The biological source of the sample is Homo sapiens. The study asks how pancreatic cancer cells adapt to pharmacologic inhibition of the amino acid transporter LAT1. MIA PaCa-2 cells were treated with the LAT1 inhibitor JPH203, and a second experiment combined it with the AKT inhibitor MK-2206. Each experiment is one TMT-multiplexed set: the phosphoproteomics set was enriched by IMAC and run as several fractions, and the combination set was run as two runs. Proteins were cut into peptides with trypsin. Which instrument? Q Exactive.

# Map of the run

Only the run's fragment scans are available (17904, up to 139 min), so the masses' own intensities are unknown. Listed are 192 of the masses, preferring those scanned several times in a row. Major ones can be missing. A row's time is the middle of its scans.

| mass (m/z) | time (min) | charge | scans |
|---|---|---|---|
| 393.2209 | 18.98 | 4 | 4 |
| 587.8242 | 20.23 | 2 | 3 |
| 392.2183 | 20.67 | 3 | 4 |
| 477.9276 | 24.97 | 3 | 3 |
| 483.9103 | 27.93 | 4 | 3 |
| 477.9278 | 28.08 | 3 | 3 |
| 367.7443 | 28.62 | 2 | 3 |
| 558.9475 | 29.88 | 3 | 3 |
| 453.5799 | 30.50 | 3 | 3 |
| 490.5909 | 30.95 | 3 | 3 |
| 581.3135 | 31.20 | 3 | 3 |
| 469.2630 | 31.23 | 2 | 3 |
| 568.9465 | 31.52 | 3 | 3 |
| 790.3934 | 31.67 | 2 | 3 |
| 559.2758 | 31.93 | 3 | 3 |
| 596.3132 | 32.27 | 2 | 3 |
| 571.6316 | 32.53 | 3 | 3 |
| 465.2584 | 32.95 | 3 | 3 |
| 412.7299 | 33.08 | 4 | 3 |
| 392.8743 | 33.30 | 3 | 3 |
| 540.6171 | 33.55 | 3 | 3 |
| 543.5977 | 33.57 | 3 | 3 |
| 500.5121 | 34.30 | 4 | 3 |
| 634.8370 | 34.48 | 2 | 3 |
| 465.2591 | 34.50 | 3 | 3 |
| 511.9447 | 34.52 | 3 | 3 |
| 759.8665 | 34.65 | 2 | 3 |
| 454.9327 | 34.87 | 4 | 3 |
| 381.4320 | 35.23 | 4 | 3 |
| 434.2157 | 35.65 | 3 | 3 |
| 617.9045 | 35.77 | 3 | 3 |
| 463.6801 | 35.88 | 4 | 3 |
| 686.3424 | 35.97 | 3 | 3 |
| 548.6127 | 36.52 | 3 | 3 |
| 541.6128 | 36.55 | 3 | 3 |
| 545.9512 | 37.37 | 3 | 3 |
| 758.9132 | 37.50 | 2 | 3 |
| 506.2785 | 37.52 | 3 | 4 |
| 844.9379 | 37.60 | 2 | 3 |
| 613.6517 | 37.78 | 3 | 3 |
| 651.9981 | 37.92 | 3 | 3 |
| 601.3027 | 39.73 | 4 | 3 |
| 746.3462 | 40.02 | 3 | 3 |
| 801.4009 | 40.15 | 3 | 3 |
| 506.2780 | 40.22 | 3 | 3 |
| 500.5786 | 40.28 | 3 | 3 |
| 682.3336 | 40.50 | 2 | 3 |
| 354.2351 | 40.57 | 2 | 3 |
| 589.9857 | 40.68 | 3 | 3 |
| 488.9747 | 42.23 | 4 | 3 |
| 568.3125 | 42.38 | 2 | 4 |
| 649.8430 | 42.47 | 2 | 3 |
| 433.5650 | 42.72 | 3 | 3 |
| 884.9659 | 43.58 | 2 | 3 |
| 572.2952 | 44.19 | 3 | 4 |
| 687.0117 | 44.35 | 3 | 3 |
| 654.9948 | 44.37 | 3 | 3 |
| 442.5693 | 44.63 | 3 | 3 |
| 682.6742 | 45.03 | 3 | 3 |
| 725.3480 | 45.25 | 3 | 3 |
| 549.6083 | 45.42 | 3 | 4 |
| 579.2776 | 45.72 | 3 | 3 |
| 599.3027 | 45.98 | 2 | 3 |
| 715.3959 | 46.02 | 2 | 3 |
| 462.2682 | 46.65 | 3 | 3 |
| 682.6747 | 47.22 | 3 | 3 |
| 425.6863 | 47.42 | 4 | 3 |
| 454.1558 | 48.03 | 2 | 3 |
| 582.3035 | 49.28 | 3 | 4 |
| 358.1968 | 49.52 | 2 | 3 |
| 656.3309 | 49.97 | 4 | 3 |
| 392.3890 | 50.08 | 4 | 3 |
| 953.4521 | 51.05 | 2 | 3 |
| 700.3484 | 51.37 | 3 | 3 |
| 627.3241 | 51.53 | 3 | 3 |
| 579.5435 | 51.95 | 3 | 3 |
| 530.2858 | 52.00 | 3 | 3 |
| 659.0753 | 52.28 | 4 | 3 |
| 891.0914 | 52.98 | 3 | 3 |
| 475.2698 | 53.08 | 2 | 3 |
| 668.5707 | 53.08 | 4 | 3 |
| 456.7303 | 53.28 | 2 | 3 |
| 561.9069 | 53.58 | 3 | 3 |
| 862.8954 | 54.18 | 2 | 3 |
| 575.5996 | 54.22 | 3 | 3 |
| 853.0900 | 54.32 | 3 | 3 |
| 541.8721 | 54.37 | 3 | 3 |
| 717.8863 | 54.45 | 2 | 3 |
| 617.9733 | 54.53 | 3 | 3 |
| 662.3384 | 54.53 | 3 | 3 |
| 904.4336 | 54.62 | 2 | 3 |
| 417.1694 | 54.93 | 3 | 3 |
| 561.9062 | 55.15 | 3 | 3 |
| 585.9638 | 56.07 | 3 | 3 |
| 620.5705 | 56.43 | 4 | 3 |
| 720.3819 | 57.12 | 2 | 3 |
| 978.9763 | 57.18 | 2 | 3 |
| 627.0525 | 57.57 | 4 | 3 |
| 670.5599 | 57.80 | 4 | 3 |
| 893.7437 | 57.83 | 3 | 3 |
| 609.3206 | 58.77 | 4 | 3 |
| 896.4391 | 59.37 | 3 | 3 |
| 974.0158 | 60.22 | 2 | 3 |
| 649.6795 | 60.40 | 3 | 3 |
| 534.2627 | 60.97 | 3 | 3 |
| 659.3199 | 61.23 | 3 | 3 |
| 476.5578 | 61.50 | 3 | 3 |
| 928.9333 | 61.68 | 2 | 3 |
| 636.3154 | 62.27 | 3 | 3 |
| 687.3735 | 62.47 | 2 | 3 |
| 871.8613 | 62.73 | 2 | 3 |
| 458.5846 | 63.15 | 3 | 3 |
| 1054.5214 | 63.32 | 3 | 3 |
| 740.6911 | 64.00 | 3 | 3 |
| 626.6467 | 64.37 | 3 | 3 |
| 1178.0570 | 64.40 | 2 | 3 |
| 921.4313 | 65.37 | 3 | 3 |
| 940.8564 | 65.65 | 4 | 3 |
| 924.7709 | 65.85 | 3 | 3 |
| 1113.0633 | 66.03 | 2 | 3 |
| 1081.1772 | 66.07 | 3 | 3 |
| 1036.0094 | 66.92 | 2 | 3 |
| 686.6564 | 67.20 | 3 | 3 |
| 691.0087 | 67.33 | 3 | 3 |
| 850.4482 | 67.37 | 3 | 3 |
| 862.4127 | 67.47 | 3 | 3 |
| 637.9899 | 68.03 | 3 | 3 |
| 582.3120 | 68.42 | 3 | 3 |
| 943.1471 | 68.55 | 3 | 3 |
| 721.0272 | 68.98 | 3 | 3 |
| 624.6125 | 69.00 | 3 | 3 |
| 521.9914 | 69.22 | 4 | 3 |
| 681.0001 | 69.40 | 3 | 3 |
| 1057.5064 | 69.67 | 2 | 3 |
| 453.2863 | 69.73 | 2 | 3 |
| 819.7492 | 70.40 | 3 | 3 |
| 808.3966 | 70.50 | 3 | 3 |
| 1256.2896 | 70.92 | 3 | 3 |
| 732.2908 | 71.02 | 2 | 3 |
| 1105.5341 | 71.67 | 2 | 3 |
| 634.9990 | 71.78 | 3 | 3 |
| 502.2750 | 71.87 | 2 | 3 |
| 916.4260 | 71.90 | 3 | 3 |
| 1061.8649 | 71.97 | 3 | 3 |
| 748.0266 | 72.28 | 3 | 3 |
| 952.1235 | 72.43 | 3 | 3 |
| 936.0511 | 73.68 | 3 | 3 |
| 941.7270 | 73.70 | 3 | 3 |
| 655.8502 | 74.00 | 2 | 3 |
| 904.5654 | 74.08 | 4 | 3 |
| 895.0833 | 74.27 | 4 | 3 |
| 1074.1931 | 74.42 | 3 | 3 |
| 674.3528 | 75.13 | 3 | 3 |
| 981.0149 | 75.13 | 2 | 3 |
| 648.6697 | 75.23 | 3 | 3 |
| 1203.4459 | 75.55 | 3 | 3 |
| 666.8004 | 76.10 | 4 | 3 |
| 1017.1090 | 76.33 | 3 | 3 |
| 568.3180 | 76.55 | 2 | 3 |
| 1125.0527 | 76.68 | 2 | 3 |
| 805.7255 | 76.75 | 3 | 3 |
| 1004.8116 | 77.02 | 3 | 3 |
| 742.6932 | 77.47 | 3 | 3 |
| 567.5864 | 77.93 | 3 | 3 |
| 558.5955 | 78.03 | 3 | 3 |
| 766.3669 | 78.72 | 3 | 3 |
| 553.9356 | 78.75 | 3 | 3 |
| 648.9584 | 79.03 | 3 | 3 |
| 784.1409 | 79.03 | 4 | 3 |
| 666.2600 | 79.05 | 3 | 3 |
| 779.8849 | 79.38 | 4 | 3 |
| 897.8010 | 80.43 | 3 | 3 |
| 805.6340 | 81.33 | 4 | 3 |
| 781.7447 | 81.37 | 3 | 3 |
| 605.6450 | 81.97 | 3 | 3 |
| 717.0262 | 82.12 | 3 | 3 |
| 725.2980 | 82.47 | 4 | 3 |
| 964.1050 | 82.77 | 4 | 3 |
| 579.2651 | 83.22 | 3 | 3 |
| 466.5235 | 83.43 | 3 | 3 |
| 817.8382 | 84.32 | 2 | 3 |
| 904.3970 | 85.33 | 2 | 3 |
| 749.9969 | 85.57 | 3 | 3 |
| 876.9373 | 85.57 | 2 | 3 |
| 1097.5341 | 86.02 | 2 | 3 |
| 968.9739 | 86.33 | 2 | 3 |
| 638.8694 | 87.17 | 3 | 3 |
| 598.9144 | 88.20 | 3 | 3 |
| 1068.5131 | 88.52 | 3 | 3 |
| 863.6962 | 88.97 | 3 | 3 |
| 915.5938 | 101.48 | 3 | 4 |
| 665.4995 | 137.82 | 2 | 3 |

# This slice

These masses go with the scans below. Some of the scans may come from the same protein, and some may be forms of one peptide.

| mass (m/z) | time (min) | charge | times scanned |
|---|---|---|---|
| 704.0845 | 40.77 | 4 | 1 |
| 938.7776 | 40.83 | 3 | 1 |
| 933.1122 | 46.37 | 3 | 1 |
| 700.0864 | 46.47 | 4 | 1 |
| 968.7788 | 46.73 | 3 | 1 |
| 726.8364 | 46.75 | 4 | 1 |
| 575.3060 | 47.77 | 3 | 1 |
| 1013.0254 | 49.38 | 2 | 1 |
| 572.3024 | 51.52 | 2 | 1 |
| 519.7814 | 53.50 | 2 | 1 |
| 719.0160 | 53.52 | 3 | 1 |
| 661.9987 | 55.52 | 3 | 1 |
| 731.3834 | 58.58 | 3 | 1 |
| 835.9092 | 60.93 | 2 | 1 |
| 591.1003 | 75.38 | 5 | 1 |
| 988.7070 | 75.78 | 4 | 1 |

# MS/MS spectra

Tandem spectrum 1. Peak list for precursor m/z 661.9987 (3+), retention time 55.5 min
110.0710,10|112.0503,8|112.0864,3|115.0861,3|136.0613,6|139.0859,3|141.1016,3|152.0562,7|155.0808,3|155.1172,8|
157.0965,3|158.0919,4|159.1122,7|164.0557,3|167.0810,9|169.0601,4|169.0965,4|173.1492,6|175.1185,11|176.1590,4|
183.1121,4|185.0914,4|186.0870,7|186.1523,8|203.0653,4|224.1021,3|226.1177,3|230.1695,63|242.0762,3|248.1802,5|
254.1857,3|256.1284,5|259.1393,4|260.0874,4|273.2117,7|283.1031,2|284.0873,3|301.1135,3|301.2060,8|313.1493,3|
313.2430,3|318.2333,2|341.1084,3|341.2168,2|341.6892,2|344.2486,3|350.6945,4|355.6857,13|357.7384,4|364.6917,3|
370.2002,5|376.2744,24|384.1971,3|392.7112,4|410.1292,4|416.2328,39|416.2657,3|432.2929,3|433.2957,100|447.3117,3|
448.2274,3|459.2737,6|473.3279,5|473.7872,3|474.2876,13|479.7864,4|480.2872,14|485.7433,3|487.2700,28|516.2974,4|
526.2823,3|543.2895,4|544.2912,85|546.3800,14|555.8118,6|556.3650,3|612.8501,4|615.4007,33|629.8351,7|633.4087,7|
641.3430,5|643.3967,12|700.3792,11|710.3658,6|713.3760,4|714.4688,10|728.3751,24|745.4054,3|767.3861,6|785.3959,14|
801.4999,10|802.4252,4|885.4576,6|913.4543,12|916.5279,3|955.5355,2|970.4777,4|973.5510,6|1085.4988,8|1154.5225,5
Fragment ions: 376.27 [y1 +K[TMT6plex]] | 433.30 [y2 +G] | 546.38 [y3 +I] | 713.38 [y4 +S[Phospho]] | 301.21 [b1 +[TMT6plex]-A] | 416.23 [b2 +D] | 487.27 [b3 +A] | 544.29 [b4 +G] | 641.34 [b5 +P] | 728.38 [b6 +S] | 785.40 [b7 +G] | 913.45 [b8 +Q] | 970.48 [b9 +G] | 1085.50 [b10 +D] | 416.27 [y2-NH3] | 615.40 [y4-H3PO4] | 714.47 [y5-H3PO4] | 357.74 [y5-H3PO4++] | 801.50 [y6-H3PO4] | 916.53 [y7-H3PO4] | 973.55 [y8-H3PO4] | 526.28 [b4-H2O] | 710.37 [b6-H2O] | 767.39 [b7-H2O] | 1154.52 [b11-H2O] | 273.21 [a1] | 459.27 [a3] | 516.30 [a4] | 700.38 [a6] | 885.46 [a8] | 155.08 [internal GP] | 157.10 [internal PS-CO] | 158.09 [internal GQ-CO] | 167.08 [internal PS-H2O] | 185.09 [internal PS] | 186.09 [internal GQ] | 203.07 [internal DS] | 226.12 [internal AGP] | 242.08 [internal GDS-H2O] | 260.09 [internal GDS] | 301.11 [internal QGD] | 313.15 [internal AGPS] | 230.17 [intact tag]
Possible identities:
- [TMT6plex]-ADAGPSGQGDSVS[Phospho]IGK[TMT6plex] (secure)
Protein: G protein-regulated inducer of neurite outgrowth 1 (GPRIN1, Q7Z2K8)

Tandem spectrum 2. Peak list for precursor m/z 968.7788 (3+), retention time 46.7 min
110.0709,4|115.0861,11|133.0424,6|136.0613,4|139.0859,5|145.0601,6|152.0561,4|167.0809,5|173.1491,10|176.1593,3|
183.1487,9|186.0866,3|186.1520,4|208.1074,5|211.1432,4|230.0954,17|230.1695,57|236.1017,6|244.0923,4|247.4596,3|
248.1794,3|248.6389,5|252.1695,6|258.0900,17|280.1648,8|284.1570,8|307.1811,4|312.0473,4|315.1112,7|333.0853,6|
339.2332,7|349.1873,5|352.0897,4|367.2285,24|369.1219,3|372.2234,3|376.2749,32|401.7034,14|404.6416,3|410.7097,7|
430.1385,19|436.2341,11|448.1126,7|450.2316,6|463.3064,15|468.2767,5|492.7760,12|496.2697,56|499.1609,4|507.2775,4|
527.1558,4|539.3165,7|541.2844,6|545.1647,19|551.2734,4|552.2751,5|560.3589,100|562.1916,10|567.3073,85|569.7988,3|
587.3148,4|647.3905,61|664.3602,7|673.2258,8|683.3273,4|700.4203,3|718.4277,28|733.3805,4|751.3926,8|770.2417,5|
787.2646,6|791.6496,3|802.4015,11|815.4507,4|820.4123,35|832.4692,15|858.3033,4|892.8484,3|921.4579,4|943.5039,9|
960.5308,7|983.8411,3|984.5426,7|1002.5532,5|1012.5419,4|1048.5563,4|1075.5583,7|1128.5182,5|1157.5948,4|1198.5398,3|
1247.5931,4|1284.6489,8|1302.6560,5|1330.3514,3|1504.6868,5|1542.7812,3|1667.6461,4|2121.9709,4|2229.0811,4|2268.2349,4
Fragment ions: 376.27 [y1 +K[TMT6plex]] | 463.31 [y2 +S] | 560.36 [y3 +P] | 647.39 [y4 +S] | 718.43 [y5 +A] | 832.47 [y6 +N] | 960.53 [y7 +Q] | 1075.56 [y8 +D] | 1247.59 [y10 +GD] | 1504.69 [y12 +PC[Carbamidomethyl]] | 367.23 [b1 +[TMT6plex]-H] | 496.27 [b2 +E] | 248.64 [b2++] | 567.31 [b3 +A] | 284.16 [b3++] | 664.36 [b4 +P] | 751.39 [b5 +S] | 1128.52 [b8 +S[Phospho]PI] | 700.42 [y5-H2O] | 815.45 [y6-NH3] | 943.50 [y7-NH3] | 733.38 [b5-H2O] | 820.41 [b6-H3PO4] | 410.71 [b6-H3PO4++] | 1302.66 [b11-H3PO4] | 339.23 [a1] | 468.28 [a2] | 539.32 [a3] | 145.06 [internal SG] | 183.15 [internal PI-CO] | 186.09 [internal GQ] | 211.14 [internal PI] | 230.10 [internal PC[Carbamidomethyl]-CO] | 244.09 [internal DQ] | 258.09 [internal PC[Carbamidomethyl]] | 315.11 [internal PC[Carbamidomethyl]G] | 333.09 [internal C[Carbamidomethyl]GD] | 352.09 [internal PSS[Phospho]] | 430.14 [internal PC[Carbamidomethyl]GD] | 448.11 [internal C[Carbamidomethyl]GDD] | 545.16 [internal PC[Carbamidomethyl]GDD] | 673.23 [internal PC[Carbamidomethyl]GDDQ] | 110.07 [immonium H] | 133.04 [immonium C(cam)] | 230.17 [intact tag]
Possible identities:
- [TMT6plex]-HEAPSS[Phospho]PISGQPC[Carbamidomethyl]GDDQNASPSK[TMT6plex] (probable)
Protein: Nuclear receptor corepressor 1 (NCOR1, O75376)

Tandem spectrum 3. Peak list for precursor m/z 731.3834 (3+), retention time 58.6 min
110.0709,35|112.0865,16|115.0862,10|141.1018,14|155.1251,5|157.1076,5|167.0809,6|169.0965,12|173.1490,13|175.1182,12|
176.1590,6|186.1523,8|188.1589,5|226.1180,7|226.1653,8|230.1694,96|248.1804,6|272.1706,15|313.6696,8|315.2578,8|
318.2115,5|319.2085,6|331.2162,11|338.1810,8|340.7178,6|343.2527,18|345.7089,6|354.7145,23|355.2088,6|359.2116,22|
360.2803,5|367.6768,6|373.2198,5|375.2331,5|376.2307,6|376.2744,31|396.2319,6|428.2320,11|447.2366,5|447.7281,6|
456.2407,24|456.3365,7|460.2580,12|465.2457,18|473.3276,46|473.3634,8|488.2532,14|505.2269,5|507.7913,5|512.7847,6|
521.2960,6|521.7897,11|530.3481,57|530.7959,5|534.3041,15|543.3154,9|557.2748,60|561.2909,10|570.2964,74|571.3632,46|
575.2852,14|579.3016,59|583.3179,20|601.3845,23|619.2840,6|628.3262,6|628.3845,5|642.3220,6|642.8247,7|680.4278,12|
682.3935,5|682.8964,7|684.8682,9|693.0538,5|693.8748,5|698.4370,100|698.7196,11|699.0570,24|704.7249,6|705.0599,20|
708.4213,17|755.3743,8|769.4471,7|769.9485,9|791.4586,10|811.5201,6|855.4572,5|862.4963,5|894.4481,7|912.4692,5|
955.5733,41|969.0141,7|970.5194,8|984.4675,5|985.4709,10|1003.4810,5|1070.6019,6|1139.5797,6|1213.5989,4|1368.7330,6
Fragment ions: 376.27 [y1 +K[TMT6plex]] | 473.33 [y2 +P] | 530.35 [y3 +G] | 601.38 [y4 +A] | 698.44 [y5 +P] | 811.52 [y6 +I] | 955.57 [y8 +GS] | 1070.60 [y9 +N[Deamidated]] | 359.21 [b1 +[TMT6plex]-E] | 488.25 [b2 +E] | 575.29 [b3 +S] | 505.23 [b6++ +PT[Phospho]R] | 619.28 [b8++ +IN[Deamidated]] | 557.27 [b3-H2O] | 755.37 [b5-H3PO4] | 456.24 [b6-H3PO4++] | 512.78 [b7-H3PO4++] | 1139.58 [b8-H3PO4] | 570.30 [b8-H3PO4++] | 642.32 [b10-H3PO4++] | 331.22 [a1] | 460.26 [a2] | 698.72 [parent-H3PO4+++] | 141.10 [internal PA-CO] | 169.10 [internal PA] | 226.12 [internal PAG] | 112.09 [immonium R-NH3] | 230.17 [intact tag] | 642.82 [b10-H3PO4++ M+1] | 699.06 [parent-H3PO4+++ M+1]
Possible identities:
- [TMT6plex]-EESPT[Phospho]RIN[Deamidated]GSIPAGPK[TMT6plex] (probable)
Protein: NAD-dependent protein deacylase sirtuin-6 (SIRT6, Q8N6T7)

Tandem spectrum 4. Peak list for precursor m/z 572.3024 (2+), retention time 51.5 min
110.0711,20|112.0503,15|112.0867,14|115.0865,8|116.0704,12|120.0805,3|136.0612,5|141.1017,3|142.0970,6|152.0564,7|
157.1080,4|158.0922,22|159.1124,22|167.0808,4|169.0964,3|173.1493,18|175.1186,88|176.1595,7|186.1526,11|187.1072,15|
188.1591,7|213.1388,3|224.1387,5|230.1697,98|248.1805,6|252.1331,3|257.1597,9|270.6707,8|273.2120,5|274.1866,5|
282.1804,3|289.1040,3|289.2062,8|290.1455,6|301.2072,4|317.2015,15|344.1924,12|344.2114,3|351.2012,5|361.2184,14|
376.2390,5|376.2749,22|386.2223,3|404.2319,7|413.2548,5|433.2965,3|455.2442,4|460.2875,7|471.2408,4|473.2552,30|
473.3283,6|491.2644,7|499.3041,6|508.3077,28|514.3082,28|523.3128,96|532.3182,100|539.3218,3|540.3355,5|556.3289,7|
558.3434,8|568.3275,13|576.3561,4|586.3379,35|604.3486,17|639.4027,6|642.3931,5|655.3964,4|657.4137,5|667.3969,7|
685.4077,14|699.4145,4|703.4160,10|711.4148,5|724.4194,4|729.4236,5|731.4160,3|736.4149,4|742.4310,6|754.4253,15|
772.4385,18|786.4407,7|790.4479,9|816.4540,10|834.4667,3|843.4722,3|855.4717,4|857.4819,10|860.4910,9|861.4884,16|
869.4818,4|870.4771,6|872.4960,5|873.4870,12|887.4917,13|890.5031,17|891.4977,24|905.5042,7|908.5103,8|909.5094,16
Fragment ions: 175.12 [y1 +R] | 274.19 [y2 +V] | 361.22 [y3 +S] | 460.29 [y4 +V] | 317.20 [b1 +[TMT6plex]-S] | 404.23 [b2 +S] | 157.11 [y1-H2O] | 158.09 [y1-NH3] | 257.16 [y2-NH3] | 344.19 [y3-NH3] | 642.39 [y6-H3PO4] | 729.42 [y7-H3PO4] | 386.22 [b2-H2O] | 473.26 [b3-H3PO4] | 586.34 [b4-H3PO4] | 685.41 [b5-H3PO4] | 772.44 [b6-H3PO4] | 289.21 [a1] | 376.24 [a2] | 523.31 [parent-H3PO4++] | 112.09 [immonium R-NH3] | 230.17 [intact tag]
Possible identities:
- [TMT6plex]-SSS[Phospho]LVSVR (probable)
Protein: Microtubule cross-linking factor 2 (MTCL2, O94964)

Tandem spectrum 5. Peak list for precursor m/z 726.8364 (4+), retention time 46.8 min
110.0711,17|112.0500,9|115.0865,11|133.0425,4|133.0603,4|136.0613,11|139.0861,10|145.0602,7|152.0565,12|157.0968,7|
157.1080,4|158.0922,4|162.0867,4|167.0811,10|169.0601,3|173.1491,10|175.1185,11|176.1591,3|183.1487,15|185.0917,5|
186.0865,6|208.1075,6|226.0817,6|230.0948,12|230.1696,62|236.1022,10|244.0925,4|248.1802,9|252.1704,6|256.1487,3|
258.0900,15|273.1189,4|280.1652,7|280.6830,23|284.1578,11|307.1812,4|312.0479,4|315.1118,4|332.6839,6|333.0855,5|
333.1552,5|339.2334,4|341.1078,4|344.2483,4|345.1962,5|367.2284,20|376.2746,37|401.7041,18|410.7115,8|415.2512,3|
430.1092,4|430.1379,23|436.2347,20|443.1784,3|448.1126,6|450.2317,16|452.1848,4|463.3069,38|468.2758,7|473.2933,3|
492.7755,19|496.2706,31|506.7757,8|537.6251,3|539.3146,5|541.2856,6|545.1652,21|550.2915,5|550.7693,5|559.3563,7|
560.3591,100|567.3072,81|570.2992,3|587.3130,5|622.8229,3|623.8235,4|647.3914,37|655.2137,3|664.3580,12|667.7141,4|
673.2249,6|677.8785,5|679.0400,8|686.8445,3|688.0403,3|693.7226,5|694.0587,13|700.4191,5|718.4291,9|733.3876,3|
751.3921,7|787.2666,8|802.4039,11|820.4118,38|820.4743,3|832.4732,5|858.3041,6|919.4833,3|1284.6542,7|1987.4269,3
Same neutral mass as scan 2, at another charge and at about the same time. The peaks in common include scan 2's b4, b5, y1, y2, y3, y4, y5 and y6.
Fragment ions: 376.27 [y1 +K[TMT6plex]] | 463.31 [y2 +S] | 560.36 [y3 +P] | 280.68 [y3++] | 647.39 [y4 +S] | 718.43 [y5 +A] | 832.47 [y6 +N] | 367.23 [b1 +[TMT6plex]-H] | 496.27 [b2 +E] | 567.31 [b3 +A] | 284.16 [b3++] | 664.36 [b4 +P] | 332.68 [b4++] | 751.39 [b5 +S] | 700.42 [y5-H2O] | 733.39 [b5-H2O] | 820.41 [b6-H3PO4] | 410.71 [b6-H3PO4++] | 339.23 [a1] | 468.28 [a2] | 539.31 [a3] | 145.06 [internal SG] | 157.10 [internal PS-CO] | 158.09 [internal GQ-CO] | 167.08 [internal PS-H2O] | 185.09 [internal PS] | 186.09 [internal GQ] | 230.09 [internal PC[Carbamidomethyl]-CO] | 244.09 [internal DQ] | 258.09 [internal PC[Carbamidomethyl]] | 273.12 [internal SGQ] | 315.11 [internal PC[Carbamidomethyl]G] | 333.09 [internal C[Carbamidomethyl]GD] | 430.14 [internal PC[Carbamidomethyl]GD] | 448.11 [internal C[Carbamidomethyl]GDD] | 545.17 [internal PC[Carbamidomethyl]GDD] | 673.22 [internal PC[Carbamidomethyl]GDDQ] | 110.07 [immonium H] | 133.04 [immonium C(cam)] | 230.17 [intact tag]
Possible identities:
- [TMT6plex]-HEAPSS[Phospho]PISGQPC[Carbamidomethyl]GDDQNASPSK[TMT6plex] (secure)
Protein: Nuclear receptor corepressor 1 (NCOR1, O75376)

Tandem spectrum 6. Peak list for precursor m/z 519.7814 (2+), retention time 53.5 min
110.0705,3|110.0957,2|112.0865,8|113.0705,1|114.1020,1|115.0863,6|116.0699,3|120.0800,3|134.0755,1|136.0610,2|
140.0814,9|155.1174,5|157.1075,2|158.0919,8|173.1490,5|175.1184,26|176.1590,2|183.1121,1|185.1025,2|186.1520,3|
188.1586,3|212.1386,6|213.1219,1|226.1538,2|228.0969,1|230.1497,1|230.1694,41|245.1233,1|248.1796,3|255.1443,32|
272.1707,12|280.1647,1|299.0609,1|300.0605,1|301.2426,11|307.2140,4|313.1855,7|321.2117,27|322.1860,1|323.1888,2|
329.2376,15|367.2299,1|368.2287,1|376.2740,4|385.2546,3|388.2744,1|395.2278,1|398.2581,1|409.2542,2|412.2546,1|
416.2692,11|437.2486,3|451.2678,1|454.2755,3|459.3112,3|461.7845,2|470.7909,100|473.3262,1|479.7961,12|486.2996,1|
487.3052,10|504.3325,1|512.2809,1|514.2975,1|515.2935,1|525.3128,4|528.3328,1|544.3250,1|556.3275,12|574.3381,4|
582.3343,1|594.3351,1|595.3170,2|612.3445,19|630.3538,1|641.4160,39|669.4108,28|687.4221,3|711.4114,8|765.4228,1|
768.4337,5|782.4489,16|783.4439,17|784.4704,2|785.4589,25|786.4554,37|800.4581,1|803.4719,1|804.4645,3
Fragment ions: 175.12 [y1 +R] | 272.17 [y2 +P] | 385.25 [y3 +L] | 329.24 [b1 +[TMT6plex]-V] | 416.27 [b2 +S] | 487.31 [b3 +A] | 157.11 [y1-H2O] | 158.09 [y1-NH3] | 255.14 [y2-NH3] | 368.23 [y3-NH3] | 454.28 [y4-H3PO4] | 525.31 [y5-H3PO4] | 612.34 [y6-H3PO4] | 398.26 [b2-H2O] | 556.33 [b4-H3PO4] | 669.41 [b5-H3PO4] | 301.24 [a1] | 388.27 [a2] | 459.31 [a3] | 470.79 [parent-H3PO4++] | 112.09 [immonium R-NH3] | 230.17 [intact tag]
Possible identities:
- [TMT6plex]-VSAS[Phospho]LPR (secure)
Protein: LIM domain only protein 7 (LMO7, Q8WWI1)

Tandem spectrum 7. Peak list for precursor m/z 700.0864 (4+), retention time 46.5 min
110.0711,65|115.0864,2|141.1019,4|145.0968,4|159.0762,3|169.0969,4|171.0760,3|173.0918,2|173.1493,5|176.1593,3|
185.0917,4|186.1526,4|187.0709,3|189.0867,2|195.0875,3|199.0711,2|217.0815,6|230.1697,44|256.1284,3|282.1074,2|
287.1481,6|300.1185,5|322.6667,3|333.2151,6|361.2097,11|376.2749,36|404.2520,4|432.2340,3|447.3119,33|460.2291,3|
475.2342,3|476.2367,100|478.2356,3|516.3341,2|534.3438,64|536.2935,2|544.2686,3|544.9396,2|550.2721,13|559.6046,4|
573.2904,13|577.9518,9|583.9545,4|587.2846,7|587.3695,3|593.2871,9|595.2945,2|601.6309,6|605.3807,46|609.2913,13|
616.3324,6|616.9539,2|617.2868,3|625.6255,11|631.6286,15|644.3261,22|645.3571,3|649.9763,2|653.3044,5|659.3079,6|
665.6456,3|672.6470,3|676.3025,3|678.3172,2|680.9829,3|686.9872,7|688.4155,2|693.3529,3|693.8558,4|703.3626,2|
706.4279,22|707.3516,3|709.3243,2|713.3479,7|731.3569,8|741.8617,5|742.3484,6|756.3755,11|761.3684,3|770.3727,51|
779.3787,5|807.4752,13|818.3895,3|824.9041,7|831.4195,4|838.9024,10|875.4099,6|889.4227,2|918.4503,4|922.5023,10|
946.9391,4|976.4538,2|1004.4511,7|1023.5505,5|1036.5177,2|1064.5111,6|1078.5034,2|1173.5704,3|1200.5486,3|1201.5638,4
Fragment ions: 376.27 [y1 +K[TMT6plex]] | 447.31 [y2 +A] | 534.34 [y3 +S] | 605.38 [y4 +A] | 706.43 [y5 +T] | 807.48 [y6 +T] | 922.50 [y7 +D] | 1023.55 [y8 +T] | 742.35 [y12++] | 361.21 [b1 +[TMT6plex]-M] | 476.24 [b2 +D] | 573.29 [b3 +P] | 644.33 [b4 +A] | 731.36 [b5 +S] | 818.39 [b6 +S] | 875.41 [b7 +G] | 1004.45 [b8 +E] | 609.29 [b10++ +GR] | 707.35 [b12++ +PV] | 516.33 [y3-H2O] | 587.37 [y4-H2O] | 688.42 [y5-H2O] | 713.35 [b5-H2O] | 1200.55 [b10-NH3] | 741.86 [b13-H3PO4++] | 770.37 [b14-H3PO4++] | 838.90 [b15-H3PO4++] | 889.42 [b16-H3PO4++] | 946.94 [b17-H3PO4++] | 333.22 [a1] | 616.33 [a4] | 703.36 [a5] | 976.45 [a8] | 141.10 [internal PA-CO] | 145.10 [internal TA-CO] | 159.08 [internal AS] | 169.10 [internal PA] | 173.09 [internal TA] | 187.07 [internal GE] | 189.09 [internal TD-CO] | 195.09 [internal GH] | 199.07 [internal TD-H2O] | 217.08 [internal TD] | 256.13 [internal PAS] | 110.07 [immonium H] | 230.17 [intact tag]
Possible identities:
- [TMT6plex]-MDPASSGEGRPVS[Phospho]GHTDTTASAK[TMT6plex] (secure)
Protein: G protein-regulated inducer of neurite outgrowth 1 (GPRIN1, Q7Z2K8)

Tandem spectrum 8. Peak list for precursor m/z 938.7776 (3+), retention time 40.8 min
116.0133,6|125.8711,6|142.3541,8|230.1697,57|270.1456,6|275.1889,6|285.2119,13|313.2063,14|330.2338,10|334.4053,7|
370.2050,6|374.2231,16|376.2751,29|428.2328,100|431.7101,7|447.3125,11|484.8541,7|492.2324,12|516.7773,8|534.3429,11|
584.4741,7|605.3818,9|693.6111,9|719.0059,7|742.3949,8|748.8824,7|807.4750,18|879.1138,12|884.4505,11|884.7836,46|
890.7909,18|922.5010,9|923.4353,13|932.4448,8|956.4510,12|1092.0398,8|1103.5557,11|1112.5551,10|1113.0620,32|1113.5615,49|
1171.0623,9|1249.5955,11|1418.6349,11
Fragment ions: 376.28 [y1 +K[TMT6plex]] | 447.31 [y2 +A] | 534.34 [y3 +S] | 605.38 [y4 +A] | 807.48 [y6 +TT] | 922.50 [y7 +D] | 492.23 [b2 +[TMT6plex]-M[Oxidation]D] | 1112.56 [y21-H3PO4++] | 428.23 [b2-CH4SO] | 932.44 [parent-H2O+++] | 230.17 [intact tag] | 1113.06 [y21-H3PO4++ M+1] | 1113.56 [y21-H3PO4++ M+2]
Possible identities:
- [TMT6plex]-M[Oxidation]DPAS[Phospho]SGEGRPVSGHTDTTASAK[TMT6plex] with an M+1 precursor (outside chance)
- [TMT6plex]-M[Oxidation]DPASS[Phospho]GEGRPVSGHTDTTASAK[TMT6plex] with an M+1 precursor (outside chance)
- [TMT6plex]-M[Oxidation]DPASSGEGRPVS[Phospho]GHTDTTASAK[TMT6plex] with an M+1 precursor (outside chance)
- [TMT6plex]-M[Oxidation]DPASSGEGRPVSGHT[Phospho]DTTASAK[TMT6plex] with an M+1 precursor (outside chance)
The fragments leave the site open.
Protein: G protein-regulated inducer of neurite outgrowth 1 (GPRIN1, Q7Z2K8)

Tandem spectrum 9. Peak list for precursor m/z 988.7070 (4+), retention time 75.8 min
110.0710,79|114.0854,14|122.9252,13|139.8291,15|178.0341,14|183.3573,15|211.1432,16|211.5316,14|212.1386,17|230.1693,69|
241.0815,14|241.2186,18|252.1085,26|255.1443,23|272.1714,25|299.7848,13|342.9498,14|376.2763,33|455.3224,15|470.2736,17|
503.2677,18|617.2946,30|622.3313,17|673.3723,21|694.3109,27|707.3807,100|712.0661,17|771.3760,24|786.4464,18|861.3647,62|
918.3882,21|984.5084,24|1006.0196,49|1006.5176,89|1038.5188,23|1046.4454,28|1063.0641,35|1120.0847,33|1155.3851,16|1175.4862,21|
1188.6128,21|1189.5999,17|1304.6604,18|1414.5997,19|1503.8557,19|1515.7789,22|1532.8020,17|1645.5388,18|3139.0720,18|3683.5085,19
Fragment ions: 272.17 [y2 +PR] | 470.27 [y4 +PT] | 771.38 [y7 +GPM[Oxidation]] | 617.29 [b3 +[TMT6plex]-EEE] | 861.36 [b5 +ED] | 918.39 [b6 +G] | 1046.45 [b7 +Q] | 1175.49 [b8 +E] | 255.14 [y2-NH3] | 707.38 [y7-CH4SO] | 1414.60 [b11-H2O] | 110.07 [immonium H] | 230.17 [intact tag]
Possible identities:
- [TMT6plex]-EEEEDGQEGSIHNLPLVTSQRPFY[Phospho]DGPM[Oxidation]PTPR with an M+1 precursor (favoured)
- [TMT6plex]-EEEEDGQEGS[Phospho]IHNLPLVTSQRPFYDGPM[Oxidation]PTPR with an M+1 precursor (outside chance)
The fragments leave the site open.
Protein: WD repeat and HMG-box DNA-binding protein 1 (WDHD1, O75717), if the peptide is right

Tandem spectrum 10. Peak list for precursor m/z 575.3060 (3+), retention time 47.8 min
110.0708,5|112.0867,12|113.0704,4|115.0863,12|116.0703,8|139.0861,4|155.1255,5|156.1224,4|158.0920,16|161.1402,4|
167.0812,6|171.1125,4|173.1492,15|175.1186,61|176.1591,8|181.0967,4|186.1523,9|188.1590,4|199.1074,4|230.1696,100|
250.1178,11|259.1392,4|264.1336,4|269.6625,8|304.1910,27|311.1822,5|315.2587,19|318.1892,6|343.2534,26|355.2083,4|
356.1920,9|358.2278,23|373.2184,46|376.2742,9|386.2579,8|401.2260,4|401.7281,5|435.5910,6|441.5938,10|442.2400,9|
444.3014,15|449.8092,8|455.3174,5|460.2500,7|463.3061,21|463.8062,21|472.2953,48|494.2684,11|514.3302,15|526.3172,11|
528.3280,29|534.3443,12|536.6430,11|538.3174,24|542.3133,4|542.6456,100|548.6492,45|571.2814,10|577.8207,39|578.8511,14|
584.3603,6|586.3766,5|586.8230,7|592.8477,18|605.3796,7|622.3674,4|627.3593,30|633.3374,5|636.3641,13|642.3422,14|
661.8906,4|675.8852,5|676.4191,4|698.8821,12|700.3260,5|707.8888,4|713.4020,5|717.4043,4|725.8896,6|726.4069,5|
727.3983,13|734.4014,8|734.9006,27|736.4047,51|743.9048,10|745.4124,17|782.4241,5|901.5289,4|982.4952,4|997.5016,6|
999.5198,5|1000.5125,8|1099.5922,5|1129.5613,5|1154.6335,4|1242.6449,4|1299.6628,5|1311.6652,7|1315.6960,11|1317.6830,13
Fragment ions: 175.12 [y1 +R] | 373.22 [y3 +PT] | 343.25 [b1 +[TMT6plex]-L] | 472.30 [b2 +E] | 463.81 [b4++ +PK[TMT6plex]] | 528.33 [b5++ +E] | 592.85 [b6++ +E] | 158.09 [y1-NH3] | 259.14 [y2-NH3] | 355.21 [y3-H2O] | 356.19 [y3-NH3] | 442.24 [y4-H3PO4] | 571.28 [y5-H3PO4] | 700.33 [y6-H3PO4] | 1154.63 [y8-H3PO4] | 577.82 [y8-H3PO4++] | 642.34 [y9-H3PO4++] | 627.36 [b7-H3PO4++] | 675.89 [b8-H3PO4++] | 726.41 [b9-H3PO4++] | 315.26 [a1] | 444.30 [a2] | 542.65 [parent-H3PO4+++] | 584.36 [internal EPK[TMT6plex]] | 713.40 [internal EPK[TMT6plex]E] | 112.09 [immonium R-NH3] | 230.17 [intact tag]
Possible identities:
- [TMT6plex]-LEPK[TMT6plex]EES[Phospho]PTR (secure)
Protein: NAD-dependent protein deacylase sirtuin-6 (SIRT6, Q8N6T7)

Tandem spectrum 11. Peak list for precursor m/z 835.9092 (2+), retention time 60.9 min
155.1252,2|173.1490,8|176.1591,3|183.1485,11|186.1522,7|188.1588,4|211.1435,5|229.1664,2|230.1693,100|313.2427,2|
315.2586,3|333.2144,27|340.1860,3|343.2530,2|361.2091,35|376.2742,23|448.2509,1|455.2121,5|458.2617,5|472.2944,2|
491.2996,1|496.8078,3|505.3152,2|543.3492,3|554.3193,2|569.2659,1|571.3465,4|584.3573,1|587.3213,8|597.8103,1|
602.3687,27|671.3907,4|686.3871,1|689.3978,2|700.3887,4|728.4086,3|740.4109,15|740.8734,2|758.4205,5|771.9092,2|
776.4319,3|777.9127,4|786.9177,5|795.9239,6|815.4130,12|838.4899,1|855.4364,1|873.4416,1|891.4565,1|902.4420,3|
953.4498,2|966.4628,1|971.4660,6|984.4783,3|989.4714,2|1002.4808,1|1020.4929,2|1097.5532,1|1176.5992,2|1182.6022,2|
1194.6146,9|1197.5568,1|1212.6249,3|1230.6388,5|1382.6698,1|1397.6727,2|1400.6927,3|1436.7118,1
Fragment ions: 376.27 [y1 +K[TMT6plex]] | 505.32 [y2 +E] | 602.37 [y3 +P] | 361.21 [b1 +[TMT6plex]-M] | 458.26 [b2 +P] | 571.35 [b3 +I] | 700.39 [b4 +E] | 815.41 [b5 +D] | 902.44 [b6 +S] | 584.36 [y3-H2O] | 671.39 [y4-H3PO4] | 758.42 [y5-H3PO4] | 873.44 [y6-H3PO4] | 1002.48 [y7-H3PO4] | 1212.62 [y9-H3PO4] | 971.47 [b7-H3PO4] | 1197.56 [b9-H3PO4] | 333.21 [a1] | 543.35 [a3] | 786.92 [parent-H3PO4++] | 183.15 [internal PI-CO] | 211.14 [internal PI] | 340.19 [internal PIE] | 455.21 [internal PIED] | 230.17 [intact tag]
Possible identities:
- [TMT6plex]-MPIEDSS[Phospho]PEK[TMT6plex] (probable)
Protein: Nuclear receptor corepressor 1 (NCOR1, O75376)

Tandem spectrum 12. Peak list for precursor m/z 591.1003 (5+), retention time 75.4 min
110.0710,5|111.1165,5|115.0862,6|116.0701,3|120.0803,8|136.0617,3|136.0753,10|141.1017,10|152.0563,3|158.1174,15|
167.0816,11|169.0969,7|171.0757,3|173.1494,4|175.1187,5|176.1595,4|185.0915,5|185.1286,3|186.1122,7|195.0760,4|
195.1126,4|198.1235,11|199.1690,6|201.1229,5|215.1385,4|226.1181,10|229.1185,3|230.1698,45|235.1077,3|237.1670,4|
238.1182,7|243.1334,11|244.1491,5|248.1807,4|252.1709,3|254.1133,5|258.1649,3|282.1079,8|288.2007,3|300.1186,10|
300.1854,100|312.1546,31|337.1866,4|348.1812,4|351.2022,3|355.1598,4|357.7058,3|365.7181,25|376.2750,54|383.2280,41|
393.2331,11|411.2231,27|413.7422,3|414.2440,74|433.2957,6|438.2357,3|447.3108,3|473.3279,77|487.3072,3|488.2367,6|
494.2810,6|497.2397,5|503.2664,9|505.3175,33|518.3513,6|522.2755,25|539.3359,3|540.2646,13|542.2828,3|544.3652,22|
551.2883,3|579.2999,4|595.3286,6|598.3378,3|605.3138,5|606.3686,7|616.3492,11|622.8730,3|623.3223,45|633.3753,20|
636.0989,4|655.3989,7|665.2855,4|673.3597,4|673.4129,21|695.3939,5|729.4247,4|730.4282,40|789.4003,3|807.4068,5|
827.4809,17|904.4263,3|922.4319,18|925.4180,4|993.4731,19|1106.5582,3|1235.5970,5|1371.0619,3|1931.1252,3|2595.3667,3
Fragment ions: 376.28 [y1 +K[TMT6plex]] | 505.32 [y2 +E] | 633.38 [y3 +Q] | 730.43 [y4 +P] | 365.72 [y4++] | 827.48 [y5 +P] | 414.24 [y5++] | 393.23 [b1 +[TMT6plex]-Y] | 522.28 [b2 +E] | 623.32 [b3 +T] | 807.41 [b5 +PS] | 922.43 [b6 +D] | 993.47 [b7 +A] | 1106.56 [b8 +I] | 1235.60 [b9 +E] | 487.31 [y2-H2O] | 616.35 [y3-NH3] | 605.31 [b3-H2O] | 789.40 [b5-H2O] | 904.43 [b6-H2O] | 494.28 [a2] | 595.33 [a3] | 282.11 [internal PSD-H2O] | 300.12 [internal PSD] | 355.16 [internal PQE] | 136.08 [immonium Y] | 230.17 [intact tag]
Possible identities:
- [TMT6plex]-YETPSDAIEVIS[Phospho]PASSPAPPQEK[TMT6plex] (uncertain)
- [TMT6plex]-YETPSDAIEVISPASS[Phospho]PAPPQEK[TMT6plex] (outside chance)
- [TMT6plex]-YETPSDAIEVISPAS[Phospho]SPAPPQEK[TMT6plex] (outside chance)
The fragments leave the site open.
Protein: Nuclear receptor corepressor 1 (NCOR1, O75376)

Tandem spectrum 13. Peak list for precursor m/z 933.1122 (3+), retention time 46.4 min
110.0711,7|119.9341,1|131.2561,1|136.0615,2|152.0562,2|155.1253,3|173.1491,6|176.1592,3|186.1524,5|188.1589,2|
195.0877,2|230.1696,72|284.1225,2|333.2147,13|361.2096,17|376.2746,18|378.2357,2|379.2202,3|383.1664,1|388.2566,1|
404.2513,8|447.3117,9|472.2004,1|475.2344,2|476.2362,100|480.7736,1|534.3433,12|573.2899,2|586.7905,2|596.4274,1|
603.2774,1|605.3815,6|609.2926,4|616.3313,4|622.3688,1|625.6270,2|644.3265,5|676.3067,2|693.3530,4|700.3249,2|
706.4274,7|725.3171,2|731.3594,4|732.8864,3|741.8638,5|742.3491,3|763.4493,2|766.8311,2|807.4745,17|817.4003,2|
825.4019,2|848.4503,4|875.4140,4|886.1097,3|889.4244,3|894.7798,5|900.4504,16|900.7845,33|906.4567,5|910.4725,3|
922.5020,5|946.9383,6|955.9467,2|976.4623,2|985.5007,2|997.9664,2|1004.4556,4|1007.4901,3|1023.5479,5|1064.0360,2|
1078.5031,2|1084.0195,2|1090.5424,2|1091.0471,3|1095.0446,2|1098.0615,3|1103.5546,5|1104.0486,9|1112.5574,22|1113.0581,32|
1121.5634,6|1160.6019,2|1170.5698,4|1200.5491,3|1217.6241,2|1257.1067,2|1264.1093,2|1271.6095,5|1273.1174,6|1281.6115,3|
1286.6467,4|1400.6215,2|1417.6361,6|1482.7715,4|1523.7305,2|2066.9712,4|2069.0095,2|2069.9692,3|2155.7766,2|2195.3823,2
The same neutral mass as scan 7, in a different charge state and at about the same time. Recurring here: that scan's y2, y3, y4, y5, y6, y7, y8 and y12++.
Fragment ions: 376.27 [y1 +K[TMT6plex]] | 447.31 [y2 +A] | 534.34 [y3 +S] | 605.38 [y4 +A] | 706.43 [y5 +T] | 807.47 [y6 +T] | 922.50 [y7 +D] | 1023.55 [y8 +T] | 1160.60 [y9 +H] | 1217.62 [y10 +G] | 742.35 [y12++ +VS[Phospho]] | 2066.97 [y18] | 361.21 [b1 +[TMT6plex]-M] | 476.24 [b2 +D] | 573.29 [b3 +P] | 644.33 [b4 +A] | 731.36 [b5 +S] | 875.41 [b7 +SG] | 1004.46 [b8 +E] | 609.29 [b10++ +GR] | 1286.65 [y11-H3PO4] | 1482.77 [y13-H3PO4] | 848.45 [y15-H3PO4++] | 1064.04 [y20-H3PO4++] | 1112.56 [y21-H3PO4++] | 1200.55 [b10-NH3] | 741.86 [b13-H3PO4++] | 889.42 [b16-H3PO4++] | 946.94 [b17-H3PO4++] | 333.21 [a1] | 616.33 [a4] | 976.46 [a8] | 900.45 [parent-H3PO4+++] | 195.09 [internal GH] | 284.12 [internal DPA] | 110.07 [immonium H] | 230.17 [intact tag] | 900.78 [parent-H3PO4+++ M+1] | 1113.06 [y21-H3PO4++ M+1]
Possible identities:
- [TMT6plex]-MDPASSGEGRPVS[Phospho]GHTDTTASAK[TMT6plex] (secure)
Protein: G protein-regulated inducer of neurite outgrowth 1 (GPRIN1, Q7Z2K8)

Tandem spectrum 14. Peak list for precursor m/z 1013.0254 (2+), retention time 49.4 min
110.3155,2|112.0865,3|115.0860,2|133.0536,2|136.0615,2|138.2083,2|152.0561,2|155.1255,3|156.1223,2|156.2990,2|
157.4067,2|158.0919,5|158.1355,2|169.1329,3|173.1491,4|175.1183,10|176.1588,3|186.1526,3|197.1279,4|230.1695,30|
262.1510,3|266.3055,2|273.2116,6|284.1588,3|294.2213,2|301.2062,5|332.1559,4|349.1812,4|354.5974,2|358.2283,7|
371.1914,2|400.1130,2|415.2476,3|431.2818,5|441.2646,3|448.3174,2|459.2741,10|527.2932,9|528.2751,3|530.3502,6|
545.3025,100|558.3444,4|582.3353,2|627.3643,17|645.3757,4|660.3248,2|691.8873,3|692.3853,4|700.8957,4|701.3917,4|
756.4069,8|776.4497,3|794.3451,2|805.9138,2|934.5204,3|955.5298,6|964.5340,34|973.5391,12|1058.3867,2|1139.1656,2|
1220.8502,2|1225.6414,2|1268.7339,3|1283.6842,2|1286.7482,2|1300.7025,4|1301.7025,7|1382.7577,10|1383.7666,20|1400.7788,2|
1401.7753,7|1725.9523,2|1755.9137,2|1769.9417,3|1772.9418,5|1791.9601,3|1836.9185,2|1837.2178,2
Fragment ions: 175.12 [y1 +R] | 262.15 [y2 +S] | 349.18 [y3 +S] | 545.30 [y5 +PV] | 660.32 [y6 +D] | 1300.70 [y10] | 301.21 [b1 +[TMT6plex]-A] | 358.23 [b2 +G] | 459.27 [b3 +T] | 558.34 [b4 +V] | 158.09 [y1-NH3] | 332.16 [y3-NH3] | 527.29 [y5-H2O] | 528.28 [y5-NH3] | 1283.68 [y10-NH3] | 441.26 [b3-H2O] | 627.36 [b5-H3PO4] | 1382.76 [b10-H3PO4] | 691.89 [b10-H3PO4++] | 273.21 [a1] | 431.28 [a3] | 530.35 [a4] | 169.13 [internal PV-CO] | 197.13 [internal PV] | 284.16 [internal PVS] | 371.19 [internal PVSS] | 756.41 [internal PGK[TMT6plex]ED] | 112.09 [immonium R-NH3] | 230.17 [intact tag] | 692.39 [b10-H3PO4++ M+1] | 1301.70 [y10 M+1]
Possible identities:
- [TMT6plex]-AGTVS[Phospho]PGK[TMT6plex]EDPVSSR (secure)
Protein: G protein-regulated inducer of neurite outgrowth 1 (GPRIN1, Q7Z2K8)

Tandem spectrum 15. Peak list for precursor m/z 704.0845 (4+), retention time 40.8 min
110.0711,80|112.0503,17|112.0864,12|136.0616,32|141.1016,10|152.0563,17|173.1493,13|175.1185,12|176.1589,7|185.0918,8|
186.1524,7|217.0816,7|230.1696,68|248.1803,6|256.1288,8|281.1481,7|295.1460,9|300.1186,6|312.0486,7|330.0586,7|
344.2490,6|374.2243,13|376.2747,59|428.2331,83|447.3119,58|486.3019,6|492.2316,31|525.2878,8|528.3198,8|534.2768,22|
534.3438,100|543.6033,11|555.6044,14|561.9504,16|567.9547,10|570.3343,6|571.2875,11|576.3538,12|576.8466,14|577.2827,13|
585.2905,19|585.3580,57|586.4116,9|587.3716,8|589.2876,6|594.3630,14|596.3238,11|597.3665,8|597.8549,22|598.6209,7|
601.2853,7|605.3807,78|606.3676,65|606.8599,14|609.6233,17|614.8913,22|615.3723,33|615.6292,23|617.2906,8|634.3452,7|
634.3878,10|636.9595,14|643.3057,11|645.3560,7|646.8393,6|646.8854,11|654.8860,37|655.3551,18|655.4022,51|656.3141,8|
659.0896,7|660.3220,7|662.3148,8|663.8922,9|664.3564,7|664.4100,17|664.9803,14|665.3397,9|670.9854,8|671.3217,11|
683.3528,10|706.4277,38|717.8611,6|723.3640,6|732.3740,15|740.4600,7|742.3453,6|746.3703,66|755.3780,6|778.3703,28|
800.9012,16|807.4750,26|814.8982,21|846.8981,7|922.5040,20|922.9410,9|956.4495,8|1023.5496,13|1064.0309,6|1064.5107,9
Fragment ions: 376.27 [y1 +K[TMT6plex]] | 447.31 [y2 +A] | 534.34 [y3 +S] | 605.38 [y4 +A] | 706.43 [y5 +T] | 807.48 [y6 +T] | 922.50 [y7 +D] | 1023.55 [y8 +T] | 742.35 [y12++] | 492.23 [b2 +[TMT6plex]-M[Oxidation]D] | 589.29 [b3 +P] | 660.32 [b4 +A] | 617.29 [b10++] | 587.37 [y4-H2O] | 1064.03 [y20-H3PO4++] | 428.23 [b2-CH4SO] | 525.29 [b3-CH4SO] | 596.32 [b4-CH4SO] | 683.35 [b5-CH4SO] | 956.45 [b8-CH4SO] | 778.37 [b14-H3PO4++] | 846.90 [b15-H3PO4++] | 256.13 [internal PAS] | 110.07 [immonium H] | 112.09 [immonium R-NH3] | 230.17 [intact tag]
Possible identities:
- [TMT6plex]-M[Oxidation]DPASSGEGRPVS[Phospho]GHTDTTASAK[TMT6plex] (uncertain)
- [TMT6plex]-M[Oxidation]DPAS[Phospho]SGEGRPVSGHTDTTASAK[TMT6plex] (outside chance)
- [TMT6plex]-M[Oxidation]DPASS[Phospho]GEGRPVSGHTDTTASAK[TMT6plex] (outside chance)
The fragments leave the site open.
Protein: G protein-regulated inducer of neurite outgrowth 1 (GPRIN1, Q7Z2K8)

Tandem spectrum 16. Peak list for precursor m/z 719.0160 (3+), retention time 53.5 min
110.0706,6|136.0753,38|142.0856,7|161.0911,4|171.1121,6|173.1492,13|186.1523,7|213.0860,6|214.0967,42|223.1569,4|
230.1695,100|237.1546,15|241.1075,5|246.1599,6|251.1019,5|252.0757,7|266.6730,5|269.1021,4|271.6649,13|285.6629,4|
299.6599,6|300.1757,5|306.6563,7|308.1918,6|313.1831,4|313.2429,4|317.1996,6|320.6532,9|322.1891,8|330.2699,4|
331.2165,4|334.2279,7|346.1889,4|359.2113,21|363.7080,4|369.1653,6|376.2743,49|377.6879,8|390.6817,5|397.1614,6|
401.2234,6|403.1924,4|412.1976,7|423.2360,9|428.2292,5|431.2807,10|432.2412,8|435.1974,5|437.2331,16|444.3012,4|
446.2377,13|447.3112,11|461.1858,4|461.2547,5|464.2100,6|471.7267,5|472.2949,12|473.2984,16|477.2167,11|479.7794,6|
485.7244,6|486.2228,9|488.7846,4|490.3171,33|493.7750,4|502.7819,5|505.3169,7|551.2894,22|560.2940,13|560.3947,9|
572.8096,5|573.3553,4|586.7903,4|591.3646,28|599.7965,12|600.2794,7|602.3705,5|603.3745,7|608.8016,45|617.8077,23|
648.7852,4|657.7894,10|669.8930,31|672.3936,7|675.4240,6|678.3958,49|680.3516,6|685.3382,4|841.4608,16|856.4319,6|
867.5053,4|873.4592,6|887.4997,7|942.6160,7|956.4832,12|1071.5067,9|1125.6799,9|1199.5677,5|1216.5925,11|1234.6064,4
Fragment ions: 376.27 [y1 +K[TMT6plex]] | 490.32 [y2 +N] | 591.36 [y3 +T] | 678.40 [y4 +S] | 841.46 [y5 +Y] | 956.48 [y6 +D] | 1071.51 [y7 +D] | 317.20 [b1 +[TMT6plex]-S] | 473.30 [b2 +R] | 237.15 [b2++] | 320.65 [b3++ +S[Phospho]] | 486.22 [b6++ +TTE] | 600.28 [b8++ +LD] | 657.79 [b9++ +D] | 573.36 [y3-H2O] | 271.66 [b3-H3PO4++] | 322.19 [b4-H3PO4++] | 873.46 [b6-H3PO4] | 437.23 [b6-H3PO4++] | 477.22 [b6-H2O++] | 493.78 [b7-H3PO4++] | 551.29 [b8-H3PO4++] | 1216.59 [b9-H3PO4] | 608.80 [b9-H3PO4++] | 648.79 [b9-H2O++] | 251.10 [internal YS] | 136.08 [immonium Y] | 230.17 [intact tag]
Possible identities:
- [TMT6plex]-SRS[Phospho]TTELDDYSTNK[TMT6plex] (probable)
Protein: LIM domain only protein 7 (LMO7, Q8WWI1)

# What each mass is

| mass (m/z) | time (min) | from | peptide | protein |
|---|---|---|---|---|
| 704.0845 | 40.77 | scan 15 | [TMT6plex]-M[Oxidation]DPASSGEGRPVS[Phospho]GHTDTTASAK[TMT6plex] (site uncertain) | GPRIN1 |
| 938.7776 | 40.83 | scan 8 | [TMT6plex]-M[Oxidation]DPAS[Phospho]SGEGRPVSGHTDTTASAK[TMT6plex] with an M+1 precursor (site uncertain) | GPRIN1 |
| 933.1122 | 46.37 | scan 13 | [TMT6plex]-MDPASSGEGRPVS[Phospho]GHTDTTASAK[TMT6plex] | GPRIN1 |
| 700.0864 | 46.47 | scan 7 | [TMT6plex]-MDPASSGEGRPVS[Phospho]GHTDTTASAK[TMT6plex] | GPRIN1 |
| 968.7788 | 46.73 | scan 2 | [TMT6plex]-HEAPSS[Phospho]PISGQPC[Carbamidomethyl]GDDQNASPSK[TMT6plex] | NCOR1 |
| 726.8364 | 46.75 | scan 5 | [TMT6plex]-HEAPSS[Phospho]PISGQPC[Carbamidomethyl]GDDQNASPSK[TMT6plex] | NCOR1 |
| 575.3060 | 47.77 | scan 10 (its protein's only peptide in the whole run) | [TMT6plex]-LEPK[TMT6plex]EES[Phospho]PTR | SIRT6 (rests on one peptide) |
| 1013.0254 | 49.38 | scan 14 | [TMT6plex]-AGTVS[Phospho]PGK[TMT6plex]EDPVSSR | GPRIN1 |
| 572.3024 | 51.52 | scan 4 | [TMT6plex]-SSS[Phospho]LVSVR | MTCL2 |
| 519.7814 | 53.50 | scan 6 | [TMT6plex]-VSAS[Phospho]LPR | LMO7 |
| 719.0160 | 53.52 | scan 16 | [TMT6plex]-SRS[Phospho]TTELDDYSTNK[TMT6plex] | LMO7 |
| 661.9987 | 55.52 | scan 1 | [TMT6plex]-ADAGPSGQGDSVS[Phospho]IGK[TMT6plex] | GPRIN1 |
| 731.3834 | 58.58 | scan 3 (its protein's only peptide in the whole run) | [TMT6plex]-EESPT[Phospho]RIN[Deamidated]GSIPAGPK[TMT6plex] | SIRT6 (rests on one peptide) |
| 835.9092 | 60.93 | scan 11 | [TMT6plex]-MPIEDSS[Phospho]PEK[TMT6plex] | NCOR1 |
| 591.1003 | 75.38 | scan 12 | [TMT6plex]-YETPSDAIEVIS[Phospho]PASSPAPPQEK[TMT6plex] (site uncertain) | NCOR1 |
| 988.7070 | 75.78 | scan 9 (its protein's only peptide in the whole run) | [TMT6plex]-EEEEDGQEGSIHNLPLVTSQRPFY[Phospho]DGPM[Oxidation]PTPR with an M+1 precursor (uncertain) | WDHD1, if the peptide is right (rests on one peptide) |

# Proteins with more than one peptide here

- Scans 1, 7, 8, 13, 14 and 15: 3 peptides of G protein-regulated inducer of neurite outgrowth 1 (GPRIN1, Q7Z2K8). These scans cover residues 377-399, 448-462 and 559-574 of its 1008 residues.
- Scans 2, 5, 11 and 12: 3 peptides of Nuclear receptor corepressor 1 (NCOR1, O75376). These scans cover residues 153-175, 1190-1199 and 1966-1988 of its 2440 residues.
- Scans 3 and 10: 2 peptides of NAD-dependent protein deacylase sirtuin-6 (SIRT6, Q8N6T7). These scans cover residues 297-316 of its 355 residues.
- Scans 6 and 16: 2 peptides of LIM domain only protein 7 (LMO7, Q8WWI1). These scans cover residues 892-898 and 1421-1434 of its 1683 residues.